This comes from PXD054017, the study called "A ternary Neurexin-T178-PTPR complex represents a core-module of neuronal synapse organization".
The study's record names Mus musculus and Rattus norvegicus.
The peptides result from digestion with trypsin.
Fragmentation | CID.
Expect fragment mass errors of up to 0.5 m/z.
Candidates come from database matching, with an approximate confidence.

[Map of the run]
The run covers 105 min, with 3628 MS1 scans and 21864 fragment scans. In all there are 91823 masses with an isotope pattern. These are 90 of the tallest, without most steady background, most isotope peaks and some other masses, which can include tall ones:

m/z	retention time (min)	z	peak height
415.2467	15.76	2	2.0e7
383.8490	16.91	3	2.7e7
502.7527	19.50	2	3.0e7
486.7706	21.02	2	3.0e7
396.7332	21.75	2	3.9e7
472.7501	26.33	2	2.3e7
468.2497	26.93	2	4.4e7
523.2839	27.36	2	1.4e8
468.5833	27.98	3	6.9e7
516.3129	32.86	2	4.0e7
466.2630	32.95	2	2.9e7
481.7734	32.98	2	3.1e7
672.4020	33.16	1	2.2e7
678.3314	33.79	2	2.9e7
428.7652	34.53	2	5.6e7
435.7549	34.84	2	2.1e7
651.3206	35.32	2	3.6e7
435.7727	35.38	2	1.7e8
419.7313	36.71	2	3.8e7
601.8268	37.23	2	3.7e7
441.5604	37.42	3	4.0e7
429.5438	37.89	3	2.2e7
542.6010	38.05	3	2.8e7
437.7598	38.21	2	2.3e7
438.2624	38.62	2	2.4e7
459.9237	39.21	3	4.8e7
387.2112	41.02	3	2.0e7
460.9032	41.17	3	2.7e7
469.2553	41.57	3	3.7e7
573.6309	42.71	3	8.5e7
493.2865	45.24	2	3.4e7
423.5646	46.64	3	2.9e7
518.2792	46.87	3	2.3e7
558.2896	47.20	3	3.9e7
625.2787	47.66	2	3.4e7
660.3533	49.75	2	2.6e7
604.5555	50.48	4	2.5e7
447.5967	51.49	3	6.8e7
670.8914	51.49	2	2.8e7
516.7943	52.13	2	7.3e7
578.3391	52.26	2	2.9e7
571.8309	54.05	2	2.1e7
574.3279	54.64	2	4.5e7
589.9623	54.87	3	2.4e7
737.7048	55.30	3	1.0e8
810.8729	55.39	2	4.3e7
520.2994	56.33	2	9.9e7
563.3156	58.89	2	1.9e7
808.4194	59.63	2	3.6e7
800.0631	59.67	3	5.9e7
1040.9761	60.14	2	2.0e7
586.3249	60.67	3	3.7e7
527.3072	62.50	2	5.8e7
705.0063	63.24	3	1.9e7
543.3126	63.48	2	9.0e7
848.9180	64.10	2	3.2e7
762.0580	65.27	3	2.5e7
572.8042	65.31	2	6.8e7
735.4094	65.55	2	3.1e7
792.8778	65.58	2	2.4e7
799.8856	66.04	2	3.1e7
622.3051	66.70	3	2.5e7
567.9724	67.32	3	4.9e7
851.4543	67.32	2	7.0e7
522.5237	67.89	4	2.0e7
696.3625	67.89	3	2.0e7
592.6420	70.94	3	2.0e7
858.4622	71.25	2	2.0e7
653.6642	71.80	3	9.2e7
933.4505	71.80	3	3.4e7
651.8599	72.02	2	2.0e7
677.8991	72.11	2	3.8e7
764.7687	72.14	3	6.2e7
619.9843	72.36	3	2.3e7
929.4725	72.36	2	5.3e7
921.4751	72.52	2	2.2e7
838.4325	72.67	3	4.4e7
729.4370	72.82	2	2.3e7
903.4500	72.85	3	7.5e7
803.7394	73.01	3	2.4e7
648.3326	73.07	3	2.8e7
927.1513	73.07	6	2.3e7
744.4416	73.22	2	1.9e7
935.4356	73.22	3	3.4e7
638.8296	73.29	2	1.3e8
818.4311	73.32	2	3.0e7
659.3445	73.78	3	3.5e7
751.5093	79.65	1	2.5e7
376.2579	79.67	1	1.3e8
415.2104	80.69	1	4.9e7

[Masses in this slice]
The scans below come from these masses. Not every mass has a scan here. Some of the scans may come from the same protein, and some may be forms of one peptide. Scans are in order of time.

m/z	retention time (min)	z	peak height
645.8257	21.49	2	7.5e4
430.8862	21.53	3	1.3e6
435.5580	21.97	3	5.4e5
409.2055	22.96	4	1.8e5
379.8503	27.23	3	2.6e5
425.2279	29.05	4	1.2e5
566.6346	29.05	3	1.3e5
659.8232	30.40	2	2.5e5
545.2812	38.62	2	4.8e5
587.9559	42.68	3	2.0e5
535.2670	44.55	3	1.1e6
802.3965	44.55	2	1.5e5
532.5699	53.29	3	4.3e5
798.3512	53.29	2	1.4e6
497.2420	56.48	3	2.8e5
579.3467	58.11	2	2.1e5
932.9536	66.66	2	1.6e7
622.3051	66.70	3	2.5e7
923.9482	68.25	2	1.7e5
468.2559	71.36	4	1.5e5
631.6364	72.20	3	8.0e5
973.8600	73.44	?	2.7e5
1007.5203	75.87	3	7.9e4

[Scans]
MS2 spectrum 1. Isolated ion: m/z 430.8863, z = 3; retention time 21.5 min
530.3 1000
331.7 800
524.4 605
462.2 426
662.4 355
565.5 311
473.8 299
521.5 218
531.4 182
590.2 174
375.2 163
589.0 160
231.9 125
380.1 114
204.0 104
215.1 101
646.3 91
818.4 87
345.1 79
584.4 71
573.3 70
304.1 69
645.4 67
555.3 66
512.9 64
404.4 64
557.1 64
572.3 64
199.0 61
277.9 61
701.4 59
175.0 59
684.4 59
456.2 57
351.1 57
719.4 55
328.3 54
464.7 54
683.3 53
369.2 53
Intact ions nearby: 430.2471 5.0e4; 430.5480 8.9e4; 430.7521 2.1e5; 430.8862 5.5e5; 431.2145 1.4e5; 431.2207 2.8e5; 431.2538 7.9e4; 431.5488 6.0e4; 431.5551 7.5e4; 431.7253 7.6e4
Labelled peaks:
m/z 530.3: y9²⁺
m/z 462.2: y4
m/z 565.5: y10²⁺
m/z 473.8: y8²⁺
m/z 590.2: y5
m/z 375.2: y3
m/z 231.9: b2 or y4²⁺
m/z 204.0: a2
m/z 818.4: y7
m/z 345.1: b3
m/z 304.1: y2
m/z 572.3: b5
m/z 701.4: b6
m/z 175.0: y1
m/z 456.2: b4-NH3
m/z 719.4: y6
m/z 464.7: y8-H2O²⁺
m/z 683.3: b6-H2O
Proposed sequence: C(+57.02)AIKVEQSAER
P(correct): 0.99
From: AP-2 complex subunit beta (Ap2b1, Q9DBG3, Mus musculus) (or a close relative)

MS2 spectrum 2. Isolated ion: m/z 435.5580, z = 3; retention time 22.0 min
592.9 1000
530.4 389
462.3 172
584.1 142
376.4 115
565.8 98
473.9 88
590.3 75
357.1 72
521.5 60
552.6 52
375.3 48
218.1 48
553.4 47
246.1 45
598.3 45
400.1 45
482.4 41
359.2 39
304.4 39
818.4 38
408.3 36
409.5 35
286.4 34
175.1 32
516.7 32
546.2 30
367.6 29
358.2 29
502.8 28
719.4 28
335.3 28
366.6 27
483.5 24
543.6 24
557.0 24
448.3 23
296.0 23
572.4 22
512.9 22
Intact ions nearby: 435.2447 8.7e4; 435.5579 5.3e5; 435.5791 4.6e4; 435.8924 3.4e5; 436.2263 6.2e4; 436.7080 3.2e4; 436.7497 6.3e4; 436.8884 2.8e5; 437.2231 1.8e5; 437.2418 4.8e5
Compared with scan 1, this peptide measures about 14.02 Da heavier. The peaks in common include scan 1's y1, y3, y4, y5, y6, y7, y8²⁺ and y9²⁺. Moved by the same mass: that scan's b3 to 359.2.
Labelled peaks:
m/z 530.4: y9²⁺
m/z 462.3: y4
m/z 565.8: y10²⁺ or b10²⁺
m/z 473.9: y8²⁺
m/z 590.3: y5
m/z 375.3: y3
m/z 218.1: a2
m/z 246.1: b2
m/z 359.2: b3
m/z 818.4: y7
m/z 175.1: y1
m/z 719.4: y6
Proposed sequence: C(+71.04)AIKVEQSAER
P(correct): 0.75
From: AP-2 complex subunit beta (Ap2b1, Q9DBG3, Mus musculus) (or a close relative), if the peptide is right

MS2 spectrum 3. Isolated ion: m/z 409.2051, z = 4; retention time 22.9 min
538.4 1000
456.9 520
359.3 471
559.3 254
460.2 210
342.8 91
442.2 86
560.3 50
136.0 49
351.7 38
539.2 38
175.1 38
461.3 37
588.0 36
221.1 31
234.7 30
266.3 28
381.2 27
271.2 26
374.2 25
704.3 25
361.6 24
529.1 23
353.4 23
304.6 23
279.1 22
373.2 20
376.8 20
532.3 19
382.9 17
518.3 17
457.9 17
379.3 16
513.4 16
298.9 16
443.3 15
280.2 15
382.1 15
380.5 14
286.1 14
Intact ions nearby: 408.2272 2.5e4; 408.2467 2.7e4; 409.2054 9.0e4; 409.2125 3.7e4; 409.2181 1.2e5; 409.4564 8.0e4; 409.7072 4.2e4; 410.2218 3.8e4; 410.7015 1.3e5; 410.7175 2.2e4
Labelled peaks:
m/z 538.4: y8²⁺
m/z 456.9: y7²⁺
m/z 359.3: y8³⁺
m/z 559.3: b5
m/z 460.2: b4
m/z 342.8: y5²⁺
m/z 442.2: b4-H2O
m/z 560.3: b5 M+1
m/z 136.0: imm. Y
m/z 175.1: y1
m/z 461.3: b4 M+1
m/z 588.0: y9²⁺
m/z 234.7: y3²⁺
m/z 704.3: b6-H2O
m/z 361.6: b6²⁺
m/z 373.2: b3
m/z 443.3: b4-H2O M+1
Proposed sequence: RESSVYDISEHRR
P(correct): 0.99
From: Glutamate receptor ionotropic, NMDA 2B (Grin2b, Q01097, Mus musculus)

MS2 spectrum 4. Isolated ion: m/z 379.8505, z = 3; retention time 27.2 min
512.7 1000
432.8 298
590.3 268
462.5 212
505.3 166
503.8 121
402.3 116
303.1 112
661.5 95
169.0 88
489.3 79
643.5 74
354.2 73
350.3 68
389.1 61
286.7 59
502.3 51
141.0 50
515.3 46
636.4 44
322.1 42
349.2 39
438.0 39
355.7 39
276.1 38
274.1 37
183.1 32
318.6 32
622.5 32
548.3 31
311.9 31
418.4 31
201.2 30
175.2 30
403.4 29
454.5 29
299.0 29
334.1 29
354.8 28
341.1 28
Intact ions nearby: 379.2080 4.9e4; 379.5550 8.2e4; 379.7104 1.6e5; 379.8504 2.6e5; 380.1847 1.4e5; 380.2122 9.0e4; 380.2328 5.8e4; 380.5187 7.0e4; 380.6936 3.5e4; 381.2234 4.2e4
Labelled peaks:
m/z 512.7: y8²⁺
m/z 432.8: y7²⁺
m/z 505.3: y4
m/z 503.8: y8-H2O²⁺
m/z 303.1: y2
m/z 169.0: y4³⁺
m/z 389.1: b3
m/z 502.3: b4
m/z 636.4: y5
m/z 274.1: b2
m/z 318.6: y5²⁺
Proposed sequence: IC(+57.02)DLMSDRK
P(correct): 0.99
From: Glutamate receptor ionotropic, NMDA 2B (Grin2b, Q01097, Mus musculus)

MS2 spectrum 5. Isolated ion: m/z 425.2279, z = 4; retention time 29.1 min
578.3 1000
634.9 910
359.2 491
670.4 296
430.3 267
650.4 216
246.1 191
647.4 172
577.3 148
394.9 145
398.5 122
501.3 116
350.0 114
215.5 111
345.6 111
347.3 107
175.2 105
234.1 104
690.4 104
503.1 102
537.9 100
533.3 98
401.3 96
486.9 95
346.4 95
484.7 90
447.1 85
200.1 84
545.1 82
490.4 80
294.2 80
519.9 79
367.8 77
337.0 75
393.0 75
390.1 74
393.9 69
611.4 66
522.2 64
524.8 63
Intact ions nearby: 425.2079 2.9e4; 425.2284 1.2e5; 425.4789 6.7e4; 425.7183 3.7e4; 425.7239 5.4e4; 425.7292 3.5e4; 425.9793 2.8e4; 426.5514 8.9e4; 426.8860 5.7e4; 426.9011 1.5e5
Labelled peaks:
m/z 578.3: b12²⁺
m/z 634.9: b13²⁺
m/z 359.2: y3 or b3
m/z 670.4: y14²⁺ or b14²⁺
m/z 430.3: y4
m/z 246.1: y2
m/z 577.3: y12²⁺
m/z 501.3: b10²⁺
m/z 175.2: y1
m/z 490.4: y15³⁺
Proposed sequence: KTEEGGDRGAPGLALAR
P(correct): 0.99
From: MAP/microtubule affinity-regulating kinase 4 (Mark4, Q8CIP4, Mus musculus)

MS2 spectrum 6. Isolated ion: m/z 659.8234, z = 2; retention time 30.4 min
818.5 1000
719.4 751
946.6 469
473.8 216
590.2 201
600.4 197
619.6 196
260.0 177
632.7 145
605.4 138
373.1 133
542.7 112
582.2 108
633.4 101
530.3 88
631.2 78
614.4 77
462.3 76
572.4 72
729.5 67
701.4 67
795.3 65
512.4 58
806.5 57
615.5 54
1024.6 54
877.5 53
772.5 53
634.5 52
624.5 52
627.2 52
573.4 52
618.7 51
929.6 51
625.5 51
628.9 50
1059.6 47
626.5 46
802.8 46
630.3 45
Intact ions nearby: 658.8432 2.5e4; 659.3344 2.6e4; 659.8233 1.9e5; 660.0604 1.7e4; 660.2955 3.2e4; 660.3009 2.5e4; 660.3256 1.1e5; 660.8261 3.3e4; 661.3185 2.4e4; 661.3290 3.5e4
Relative to scan 1, the neutral mass is about 28.00 Da heavier. Shared peaks include that scan's y4, y5, y6, y7, y8²⁺ and y9²⁺. Moved by the same mass: that scan's b3 to 373.1, b5 to 600.4, b6 to 729.5.
Labelled peaks:
m/z 818.5: y7
m/z 719.4: y6
m/z 946.6: y8
m/z 473.8: y8²⁺
m/z 590.2: y5
m/z 600.4: b5
m/z 260.0: b2
m/z 373.1: b3
m/z 530.3: y9²⁺
m/z 462.3: y4
m/z 729.5: b6
m/z 929.6: y8-NH3
m/z 1059.6: y9
Proposed sequence: (+27.99)-C(+57.02)AIKVEQSAER
P(correct): 0.85
From: AP-2 complex subunit beta (Ap2b1, Q9DBG3, Mus musculus) (or a close relative)

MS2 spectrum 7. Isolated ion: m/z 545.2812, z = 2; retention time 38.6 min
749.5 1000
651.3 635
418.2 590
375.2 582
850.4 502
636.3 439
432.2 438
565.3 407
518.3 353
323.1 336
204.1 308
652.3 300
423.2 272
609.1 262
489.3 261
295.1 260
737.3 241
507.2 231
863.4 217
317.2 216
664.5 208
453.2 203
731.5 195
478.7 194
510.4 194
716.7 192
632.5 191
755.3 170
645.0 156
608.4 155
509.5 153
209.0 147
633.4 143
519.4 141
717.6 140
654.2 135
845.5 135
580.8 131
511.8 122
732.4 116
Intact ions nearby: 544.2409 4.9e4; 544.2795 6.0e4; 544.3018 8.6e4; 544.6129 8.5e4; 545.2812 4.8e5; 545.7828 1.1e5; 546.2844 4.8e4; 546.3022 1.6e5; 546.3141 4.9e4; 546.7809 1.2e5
Labelled peaks:
m/z 749.5: y7
m/z 418.2: y4
m/z 375.2: y7²⁺
m/z 432.2: y9²⁺
m/z 565.3: y5
m/z 323.1: b4-H2O
m/z 204.1: y2
m/z 652.3: y6
m/z 507.2: b6-H2O
m/z 863.4: y9
m/z 317.2: y3
m/z 755.3: b8-H2O
m/z 209.0: b2-H2O
m/z 654.2: b7-H2O
Proposed sequence: EPGGPSFTIGK
P(correct): 0.99
From: Glutamate receptor ionotropic, NMDA 2B (Grin2b, Q01097, Mus musculus)

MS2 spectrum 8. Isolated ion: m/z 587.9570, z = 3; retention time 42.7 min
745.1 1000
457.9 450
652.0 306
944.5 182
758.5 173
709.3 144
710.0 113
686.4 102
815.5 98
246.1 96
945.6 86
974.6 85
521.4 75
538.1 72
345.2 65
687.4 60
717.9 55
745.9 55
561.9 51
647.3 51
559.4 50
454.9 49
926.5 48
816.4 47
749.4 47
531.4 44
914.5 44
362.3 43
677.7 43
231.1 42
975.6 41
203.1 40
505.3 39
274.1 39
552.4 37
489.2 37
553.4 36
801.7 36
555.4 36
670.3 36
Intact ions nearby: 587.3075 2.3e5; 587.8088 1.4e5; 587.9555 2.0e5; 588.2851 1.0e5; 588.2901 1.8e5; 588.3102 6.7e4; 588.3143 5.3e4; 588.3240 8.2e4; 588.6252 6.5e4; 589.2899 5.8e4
Labelled peaks:
m/z 745.1: y15²⁺
m/z 652.0: y13²⁺
m/z 709.3: y14²⁺
m/z 246.1: a2
m/z 345.2: b3
m/z 749.4: y7
m/z 274.1: b2
m/z 801.7: y16²⁺
Proposed sequence: C(+57.02)LADGREPGGPSFTIGK
P(correct): 0.90
From: Glutamate receptor ionotropic, NMDA 2B (Grin2b, Q01097, Mus musculus)

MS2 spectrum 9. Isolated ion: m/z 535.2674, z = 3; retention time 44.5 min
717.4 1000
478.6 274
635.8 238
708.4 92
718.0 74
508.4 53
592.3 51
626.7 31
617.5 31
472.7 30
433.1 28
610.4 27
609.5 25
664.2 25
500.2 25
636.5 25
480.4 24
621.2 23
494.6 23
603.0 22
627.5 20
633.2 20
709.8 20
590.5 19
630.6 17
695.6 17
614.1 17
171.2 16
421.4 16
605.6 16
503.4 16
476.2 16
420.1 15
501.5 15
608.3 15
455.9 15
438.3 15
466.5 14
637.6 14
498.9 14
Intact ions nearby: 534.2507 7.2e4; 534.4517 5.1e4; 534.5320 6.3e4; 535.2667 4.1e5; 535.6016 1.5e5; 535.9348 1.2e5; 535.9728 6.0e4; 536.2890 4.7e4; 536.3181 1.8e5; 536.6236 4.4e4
Labelled peaks:
m/z 717.4: y12²⁺
m/z 478.6: y12³⁺
m/z 635.8: y11²⁺
m/z 708.4: y12-H2O²⁺
m/z 592.3: y10²⁺
m/z 617.5: y5
m/z 433.1: y3
Proposed sequence: GIYSC(+57.02)IHGVAIEER
P(correct): 0.90
From: Glutamate receptor ionotropic, NMDA 2B (Grin2b, Q01097, Mus musculus)

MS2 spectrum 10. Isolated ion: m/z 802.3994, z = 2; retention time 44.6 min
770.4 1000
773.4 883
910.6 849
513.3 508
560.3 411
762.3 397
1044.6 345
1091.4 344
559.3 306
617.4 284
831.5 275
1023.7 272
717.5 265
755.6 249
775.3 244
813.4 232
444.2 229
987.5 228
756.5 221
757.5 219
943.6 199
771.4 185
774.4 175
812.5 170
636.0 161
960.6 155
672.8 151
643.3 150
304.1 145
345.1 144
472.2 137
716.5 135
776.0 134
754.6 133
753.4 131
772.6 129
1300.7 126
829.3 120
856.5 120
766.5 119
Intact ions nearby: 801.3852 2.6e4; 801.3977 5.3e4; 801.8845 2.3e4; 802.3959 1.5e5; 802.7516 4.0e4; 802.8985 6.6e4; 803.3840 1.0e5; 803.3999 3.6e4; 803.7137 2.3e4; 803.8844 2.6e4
Same neutral mass as scan 9, in a different charge state and at about the same time. Recurring here: scan 9's y5, y11²⁺ and y12²⁺.
Labelled peaks:
m/z 773.4: y7
m/z 910.6: y8
m/z 617.4: y5
m/z 831.5: b7
m/z 1023.7: y9
m/z 717.5: y12²⁺
m/z 813.4: b7-H2O
m/z 987.5: b9
m/z 774.4: y7 M+1
m/z 636.0: y11²⁺
m/z 304.1: y2
m/z 716.5: y6
m/z 1300.7: b12
Proposed sequence: GIYSC(+57.02)IHGVAIEER
P(correct): 0.99
From: Glutamate receptor ionotropic, NMDA 2B (Grin2b, Q01097, Mus musculus)

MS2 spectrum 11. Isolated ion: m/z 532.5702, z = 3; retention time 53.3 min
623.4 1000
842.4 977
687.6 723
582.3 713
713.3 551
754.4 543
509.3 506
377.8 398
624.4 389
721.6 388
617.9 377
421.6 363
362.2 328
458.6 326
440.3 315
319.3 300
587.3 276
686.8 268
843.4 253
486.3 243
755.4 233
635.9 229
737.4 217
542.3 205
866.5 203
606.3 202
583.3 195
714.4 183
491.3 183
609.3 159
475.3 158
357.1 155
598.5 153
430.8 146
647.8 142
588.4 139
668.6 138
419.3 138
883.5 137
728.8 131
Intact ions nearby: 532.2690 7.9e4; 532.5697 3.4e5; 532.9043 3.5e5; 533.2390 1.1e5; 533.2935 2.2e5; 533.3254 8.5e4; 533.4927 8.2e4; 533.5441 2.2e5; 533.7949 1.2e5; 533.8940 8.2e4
Labelled peaks:
m/z 623.4: y5
m/z 842.4: b7
m/z 582.3: b5
m/z 713.3: b6
m/z 754.4: y6
m/z 509.3: y4
m/z 377.8: y6²⁺
m/z 624.4: y5 M+1
m/z 617.9: b10²⁺
m/z 421.6: b7²⁺
m/z 362.2: y3
m/z 843.4: b7 M+1
m/z 755.4: y6 M+1
m/z 606.3: y5-NH3
m/z 583.3: b5 M+1
m/z 491.3: y4-H2O
m/z 357.1: b6²⁺
m/z 668.6: b11²⁺
m/z 419.3: b4
m/z 883.5: y7
Proposed sequence: (-17.03)-QGHIYMEMNFTNK
P(correct): 0.99
From: AP-2 complex subunit beta (Ap2b1, Q9DBG3, Mus musculus)

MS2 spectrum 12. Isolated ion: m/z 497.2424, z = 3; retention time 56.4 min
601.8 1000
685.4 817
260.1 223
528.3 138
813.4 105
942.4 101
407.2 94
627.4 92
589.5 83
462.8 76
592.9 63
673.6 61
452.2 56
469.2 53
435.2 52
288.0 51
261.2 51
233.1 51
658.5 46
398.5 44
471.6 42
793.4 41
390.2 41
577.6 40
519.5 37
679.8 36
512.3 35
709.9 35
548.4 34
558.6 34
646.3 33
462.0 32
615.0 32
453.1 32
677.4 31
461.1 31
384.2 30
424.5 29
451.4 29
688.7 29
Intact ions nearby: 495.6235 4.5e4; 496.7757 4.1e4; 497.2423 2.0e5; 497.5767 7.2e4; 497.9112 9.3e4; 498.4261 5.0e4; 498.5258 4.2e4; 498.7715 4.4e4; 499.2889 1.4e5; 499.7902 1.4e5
Labelled peaks:
m/z 601.8: y9²⁺
m/z 260.1: a2
m/z 528.3: y8²⁺
m/z 813.4: y6
m/z 942.4: y7
m/z 407.2: a3 or y6²⁺
m/z 627.4: y5
m/z 435.2: b3
m/z 288.0: b2
m/z 658.5: y10²⁺
m/z 471.6: y7²⁺
m/z 512.3: y4
m/z 548.4: b4
m/z 677.4: b5
Proposed sequence: C(+71.04)IFLEWDHVEK
P(correct): 0.90
From: Leucine-rich glioma-inactivated protein 1 (Lgi1, Q9JIA1, Mus musculus)

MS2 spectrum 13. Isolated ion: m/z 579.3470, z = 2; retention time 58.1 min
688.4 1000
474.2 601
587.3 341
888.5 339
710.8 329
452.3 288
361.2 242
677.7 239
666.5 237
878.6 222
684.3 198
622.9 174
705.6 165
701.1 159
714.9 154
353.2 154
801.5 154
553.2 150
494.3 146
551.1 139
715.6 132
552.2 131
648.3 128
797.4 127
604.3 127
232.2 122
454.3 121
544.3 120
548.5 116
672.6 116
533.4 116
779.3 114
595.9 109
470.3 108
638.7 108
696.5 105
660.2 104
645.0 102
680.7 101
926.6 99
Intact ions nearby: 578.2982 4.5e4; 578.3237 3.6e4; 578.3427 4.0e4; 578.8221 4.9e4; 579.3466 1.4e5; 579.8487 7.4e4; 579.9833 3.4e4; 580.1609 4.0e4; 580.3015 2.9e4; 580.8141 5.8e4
Labelled peaks:
m/z 688.4: y6
m/z 474.2: y4
m/z 587.3: y5
m/z 888.5: y8
m/z 452.3: b5-H2O
m/z 361.2: y3
m/z 684.3: b7
m/z 801.5: y7
m/z 553.2: b6-H2O
m/z 494.3: y9²⁺
m/z 551.1: y10²⁺
m/z 797.4: b8
m/z 232.2: y2
m/z 470.3: b5
m/z 926.6: b9
Proposed sequence: GIVSITLIEGR
P(correct): 0.99
From: Multiple C2 and transmembrane domain-containing protein 1 (Mctp1, E9PV86, Mus musculus)

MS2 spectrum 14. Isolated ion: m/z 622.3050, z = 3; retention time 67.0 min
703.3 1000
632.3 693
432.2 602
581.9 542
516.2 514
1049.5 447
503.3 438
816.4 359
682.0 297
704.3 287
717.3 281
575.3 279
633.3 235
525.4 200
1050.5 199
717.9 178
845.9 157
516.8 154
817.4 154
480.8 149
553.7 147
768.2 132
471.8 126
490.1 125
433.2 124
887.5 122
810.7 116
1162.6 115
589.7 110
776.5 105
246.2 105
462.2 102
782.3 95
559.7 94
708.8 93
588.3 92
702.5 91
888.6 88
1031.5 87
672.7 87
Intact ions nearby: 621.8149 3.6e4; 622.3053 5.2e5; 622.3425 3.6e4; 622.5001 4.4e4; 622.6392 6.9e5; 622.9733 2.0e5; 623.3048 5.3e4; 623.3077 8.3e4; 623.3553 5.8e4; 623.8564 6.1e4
Labelled peaks:
m/z 703.3: y6
m/z 632.3: y5
m/z 432.2: y3
m/z 581.9: b11²⁺
m/z 516.2: b10-H2O²⁺
m/z 1049.5: b10
m/z 503.3: y4
m/z 816.4: y7
m/z 682.0: b13²⁺
m/z 704.3: y6 M+1
m/z 717.3: b14²⁺
m/z 575.3: b5
m/z 633.3: y5 M+1
m/z 525.4: b10²⁺
m/z 1050.5: b10 M+1
m/z 845.9: b16²⁺
m/z 817.4: y7 M+1
m/z 480.8: b9-H2O²⁺
m/z 768.2: y14²⁺
m/z 490.1: b9²⁺
m/z 433.2: y3 M+1
m/z 887.5: y8
m/z 810.7: b15²⁺
m/z 1162.6: b11
m/z 246.2: y2
m/z 462.2: b4
m/z 702.5: y13²⁺
m/z 888.6: y8 M+1
m/z 1031.5: b10-H2O
Proposed sequence: AVC(+57.02)MLSNTTAIAEAWAR
P(correct): 0.99
From: Tubulin alpha-1B chain (Tuba1b, P05213, Mus musculus) (or a close relative)

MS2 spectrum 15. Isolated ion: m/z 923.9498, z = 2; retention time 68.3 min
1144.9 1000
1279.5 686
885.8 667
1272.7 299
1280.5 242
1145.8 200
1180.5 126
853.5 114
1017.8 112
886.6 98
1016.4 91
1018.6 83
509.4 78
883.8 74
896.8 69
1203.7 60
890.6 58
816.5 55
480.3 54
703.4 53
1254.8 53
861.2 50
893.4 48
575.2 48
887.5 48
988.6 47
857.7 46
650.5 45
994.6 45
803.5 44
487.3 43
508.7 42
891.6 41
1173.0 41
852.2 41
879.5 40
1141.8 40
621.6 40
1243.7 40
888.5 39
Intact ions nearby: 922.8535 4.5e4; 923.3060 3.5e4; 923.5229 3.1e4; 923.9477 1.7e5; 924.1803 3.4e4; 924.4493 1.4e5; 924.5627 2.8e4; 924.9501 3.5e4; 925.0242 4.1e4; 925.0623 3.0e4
Labelled peaks:
m/z 1272.7: y12
m/z 1203.7: y11
m/z 816.5: y7
m/z 703.4: y6
m/z 1254.8: y12-H2O
m/z 575.2: b5
m/z 988.6: y9
Proposed sequence: AVC(+57.02)MLS(-18.01)NTTAIAEAWAR
P(correct): 0.35
Runners-up: AVC(+57.02)MLSNT(-18.01)TAIAEAWAR - 0.05
From: Tubulin alpha-1B chain (Tuba1b, P05213, Mus musculus) (or a close relative), if the peptide is right

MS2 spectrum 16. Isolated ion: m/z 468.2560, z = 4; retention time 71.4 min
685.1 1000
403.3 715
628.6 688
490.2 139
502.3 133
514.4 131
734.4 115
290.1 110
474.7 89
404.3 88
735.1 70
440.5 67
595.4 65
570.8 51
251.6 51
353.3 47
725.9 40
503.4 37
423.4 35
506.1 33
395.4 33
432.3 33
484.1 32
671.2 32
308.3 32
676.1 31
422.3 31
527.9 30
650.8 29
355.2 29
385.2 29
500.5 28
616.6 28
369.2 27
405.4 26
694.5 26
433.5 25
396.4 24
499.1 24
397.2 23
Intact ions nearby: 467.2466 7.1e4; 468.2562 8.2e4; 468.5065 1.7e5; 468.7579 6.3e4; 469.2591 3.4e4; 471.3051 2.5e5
Labelled peaks:
m/z 685.1: b12²⁺
m/z 403.3: y3
m/z 628.6: b11²⁺
m/z 502.3: y4
m/z 514.4: b9²⁺
m/z 290.1: y2
m/z 404.3: y3 M+1
m/z 503.4: y4 M+1
m/z 385.2: y3-H2O
Proposed sequence: (+27.99)-GHYTIGKEIIDLVLDR
P(correct): 0.25
Runners-up: GHYT(+27.99)IGKEIIDLVLDR - 0.10
From: Tubulin alpha-1B chain (Tuba1b, P05213, Mus musculus) (or a close relative), if the peptide is right

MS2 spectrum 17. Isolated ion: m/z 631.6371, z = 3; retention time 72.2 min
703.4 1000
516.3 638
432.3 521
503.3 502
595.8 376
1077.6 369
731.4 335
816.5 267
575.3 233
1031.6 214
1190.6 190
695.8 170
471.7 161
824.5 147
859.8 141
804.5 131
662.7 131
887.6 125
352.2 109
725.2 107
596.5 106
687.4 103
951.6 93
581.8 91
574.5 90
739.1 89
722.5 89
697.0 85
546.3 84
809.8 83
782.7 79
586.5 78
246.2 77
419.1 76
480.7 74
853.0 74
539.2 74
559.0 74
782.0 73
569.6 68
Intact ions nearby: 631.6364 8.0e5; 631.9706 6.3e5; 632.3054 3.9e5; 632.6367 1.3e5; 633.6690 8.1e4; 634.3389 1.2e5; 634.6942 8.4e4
Labelled peaks:
m/z 703.4: y6
m/z 432.3: y3
m/z 503.3: y4
m/z 595.8: b11²⁺
m/z 1077.6: b10
m/z 731.4: b14²⁺
m/z 816.5: y7
m/z 575.3: b5
m/z 1190.6: b11
m/z 695.8: b13²⁺
m/z 824.5: b15²⁺
m/z 859.8: b16²⁺
m/z 804.5: b7
m/z 887.6: y8
m/z 352.2: y6²⁺
m/z 722.5: b14-H2O²⁺
m/z 246.2: y2
m/z 853.0: y15-H2O²⁺
m/z 539.2: b10²⁺
m/z 782.0: y14²⁺
Proposed sequence: AVC(+57.02)MLS(+27.99)NTTAIAEAWAR
P(correct): 0.40
Runners-up: AVC(+57.02)MLSNTT(+27.99)AIAEAWAR - 0.25; AVC(+57.02)MLSNT(+27.99)TAIAEAWAR - 0.25
From: Tubulin alpha-1B chain (Tuba1b, P05213, Mus musculus) (or a close relative)

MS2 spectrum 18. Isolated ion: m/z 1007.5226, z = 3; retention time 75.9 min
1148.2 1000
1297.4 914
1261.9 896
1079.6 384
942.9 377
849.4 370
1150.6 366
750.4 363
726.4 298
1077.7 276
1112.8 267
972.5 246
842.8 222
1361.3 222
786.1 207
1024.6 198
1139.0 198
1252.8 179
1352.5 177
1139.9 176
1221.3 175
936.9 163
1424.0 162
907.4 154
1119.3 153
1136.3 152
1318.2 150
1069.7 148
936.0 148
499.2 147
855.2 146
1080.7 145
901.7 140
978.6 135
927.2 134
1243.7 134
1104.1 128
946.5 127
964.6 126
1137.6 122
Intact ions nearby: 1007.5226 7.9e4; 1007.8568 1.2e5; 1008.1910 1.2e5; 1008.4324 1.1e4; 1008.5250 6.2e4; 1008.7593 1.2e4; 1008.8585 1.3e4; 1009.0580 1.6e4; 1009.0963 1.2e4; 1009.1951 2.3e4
Labelled peaks:
m/z 1148.2: y20²⁺
m/z 1297.4: y23²⁺
m/z 1261.9: y22²⁺
m/z 1079.6: y9
m/z 942.9: y16²⁺
m/z 849.4: y7
m/z 1150.6: y10
m/z 750.4: y6
m/z 726.4: b7
m/z 1077.7: b20-H2O²⁺
m/z 1112.8: y19²⁺
m/z 842.8: y14²⁺
m/z 1361.3: y24²⁺
m/z 786.1: y13²⁺
m/z 1024.6: b10
m/z 1252.8: y22-H2O²⁺
m/z 1424.0: b26²⁺
m/z 907.4: y15²⁺ or b9-H2O
m/z 1136.3: b21²⁺
m/z 936.0: b17²⁺
m/z 499.2: b5
m/z 1080.7: y9 M+1
m/z 978.6: y8
m/z 927.2: b17-H2O²⁺
m/z 946.5: y25³⁺
m/z 1137.6: b11
Proposed sequence: LAS(+27.99)QANIAQVLAELKEYATEVDVDFVR
P(correct): 0.50
Runners-up: (+27.99)-LASQANIAQVLAELKEYATEVDVDFVR - 0.30
From: AP-2 complex subunit beta (Ap2b1, Q9DBG3, Mus musculus) (or a close relative), if the peptide is right

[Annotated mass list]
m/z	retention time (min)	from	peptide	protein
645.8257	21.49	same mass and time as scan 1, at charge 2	C(+57.02)AIKVEQSAER	Ap2b1 (or a close relative)
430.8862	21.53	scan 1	C(+57.02)AIKVEQSAER	Ap2b1 (or a close relative)
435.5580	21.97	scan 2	C(+71.04)AIKVEQSAER (uncertain)	Ap2b1 (or a close relative), if the peptide is right
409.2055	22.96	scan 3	RESSVYDISEHRR	Grin2b
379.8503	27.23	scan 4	IC(+57.02)DLMSDRK	Grin2b
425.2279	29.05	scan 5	KTEEGGDRGAPGLALAR	Mark4
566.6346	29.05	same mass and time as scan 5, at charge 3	KTEEGGDRGAPGLALAR	Mark4
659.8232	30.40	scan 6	(+27.99)-C(+57.02)AIKVEQSAER	Ap2b1 (or a close relative)
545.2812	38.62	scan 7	EPGGPSFTIGK	Grin2b
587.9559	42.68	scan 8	C(+57.02)LADGREPGGPSFTIGK	Grin2b
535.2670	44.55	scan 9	GIYSC(+57.02)IHGVAIEER	Grin2b
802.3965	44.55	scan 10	GIYSC(+57.02)IHGVAIEER	Grin2b
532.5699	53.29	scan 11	(-17.03)-QGHIYMEMNFTNK	Ap2b1
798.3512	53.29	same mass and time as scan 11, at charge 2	(-17.03)-QGHIYMEMNFTNK	Ap2b1
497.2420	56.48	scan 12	C(+71.04)IFLEWDHVEK	Lgi1
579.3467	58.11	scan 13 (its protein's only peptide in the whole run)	GIVSITLIEGR	Mctp1 (rests on one peptide)
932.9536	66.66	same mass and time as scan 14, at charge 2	AVC(+57.02)MLSNTTAIAEAWAR	Tuba1b (or a close relative)
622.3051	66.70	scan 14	AVC(+57.02)MLSNTTAIAEAWAR	Tuba1b (or a close relative)
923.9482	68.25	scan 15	AVC(+57.02)MLS(-18.01)NTTAIAEAWAR (only a guess)	Tuba1b (or a close relative), if the peptide is right
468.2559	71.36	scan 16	(+27.99)-GHYTIGKEIIDLVLDR (only a guess)	Tuba1b (or a close relative), if the peptide is right
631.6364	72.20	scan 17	AVC(+57.02)MLS(+27.99)NTTAIAEAWAR (site uncertain)	Tuba1b (or a close relative)
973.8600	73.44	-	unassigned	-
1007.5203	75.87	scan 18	LAS(+27.99)QANIAQVLAELKEYATEVDVDFVR (only a guess)	Ap2b1 (or a close relative), if the peptide is right

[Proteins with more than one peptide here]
- Scans 1, 6 and 11: 2 peptides of AP-2 complex subunit beta (Ap2b1, Q9DBG3, Mus musculus). These scans cover residues 380-390 and 733-745 of its 937 residues. 1 of the peptides could also come from a close relative. Scans 2 and 18 may belong here too.
- Scans 3, 4, 7, 8, 9 and 10: 5 peptides of Glutamate receptor ionotropic, NMDA 2B (Grin2b, Q01097, Mus musculus). These scans cover residues 85-93, 588-604, 867-880 and 927-939 of its 1482 residues.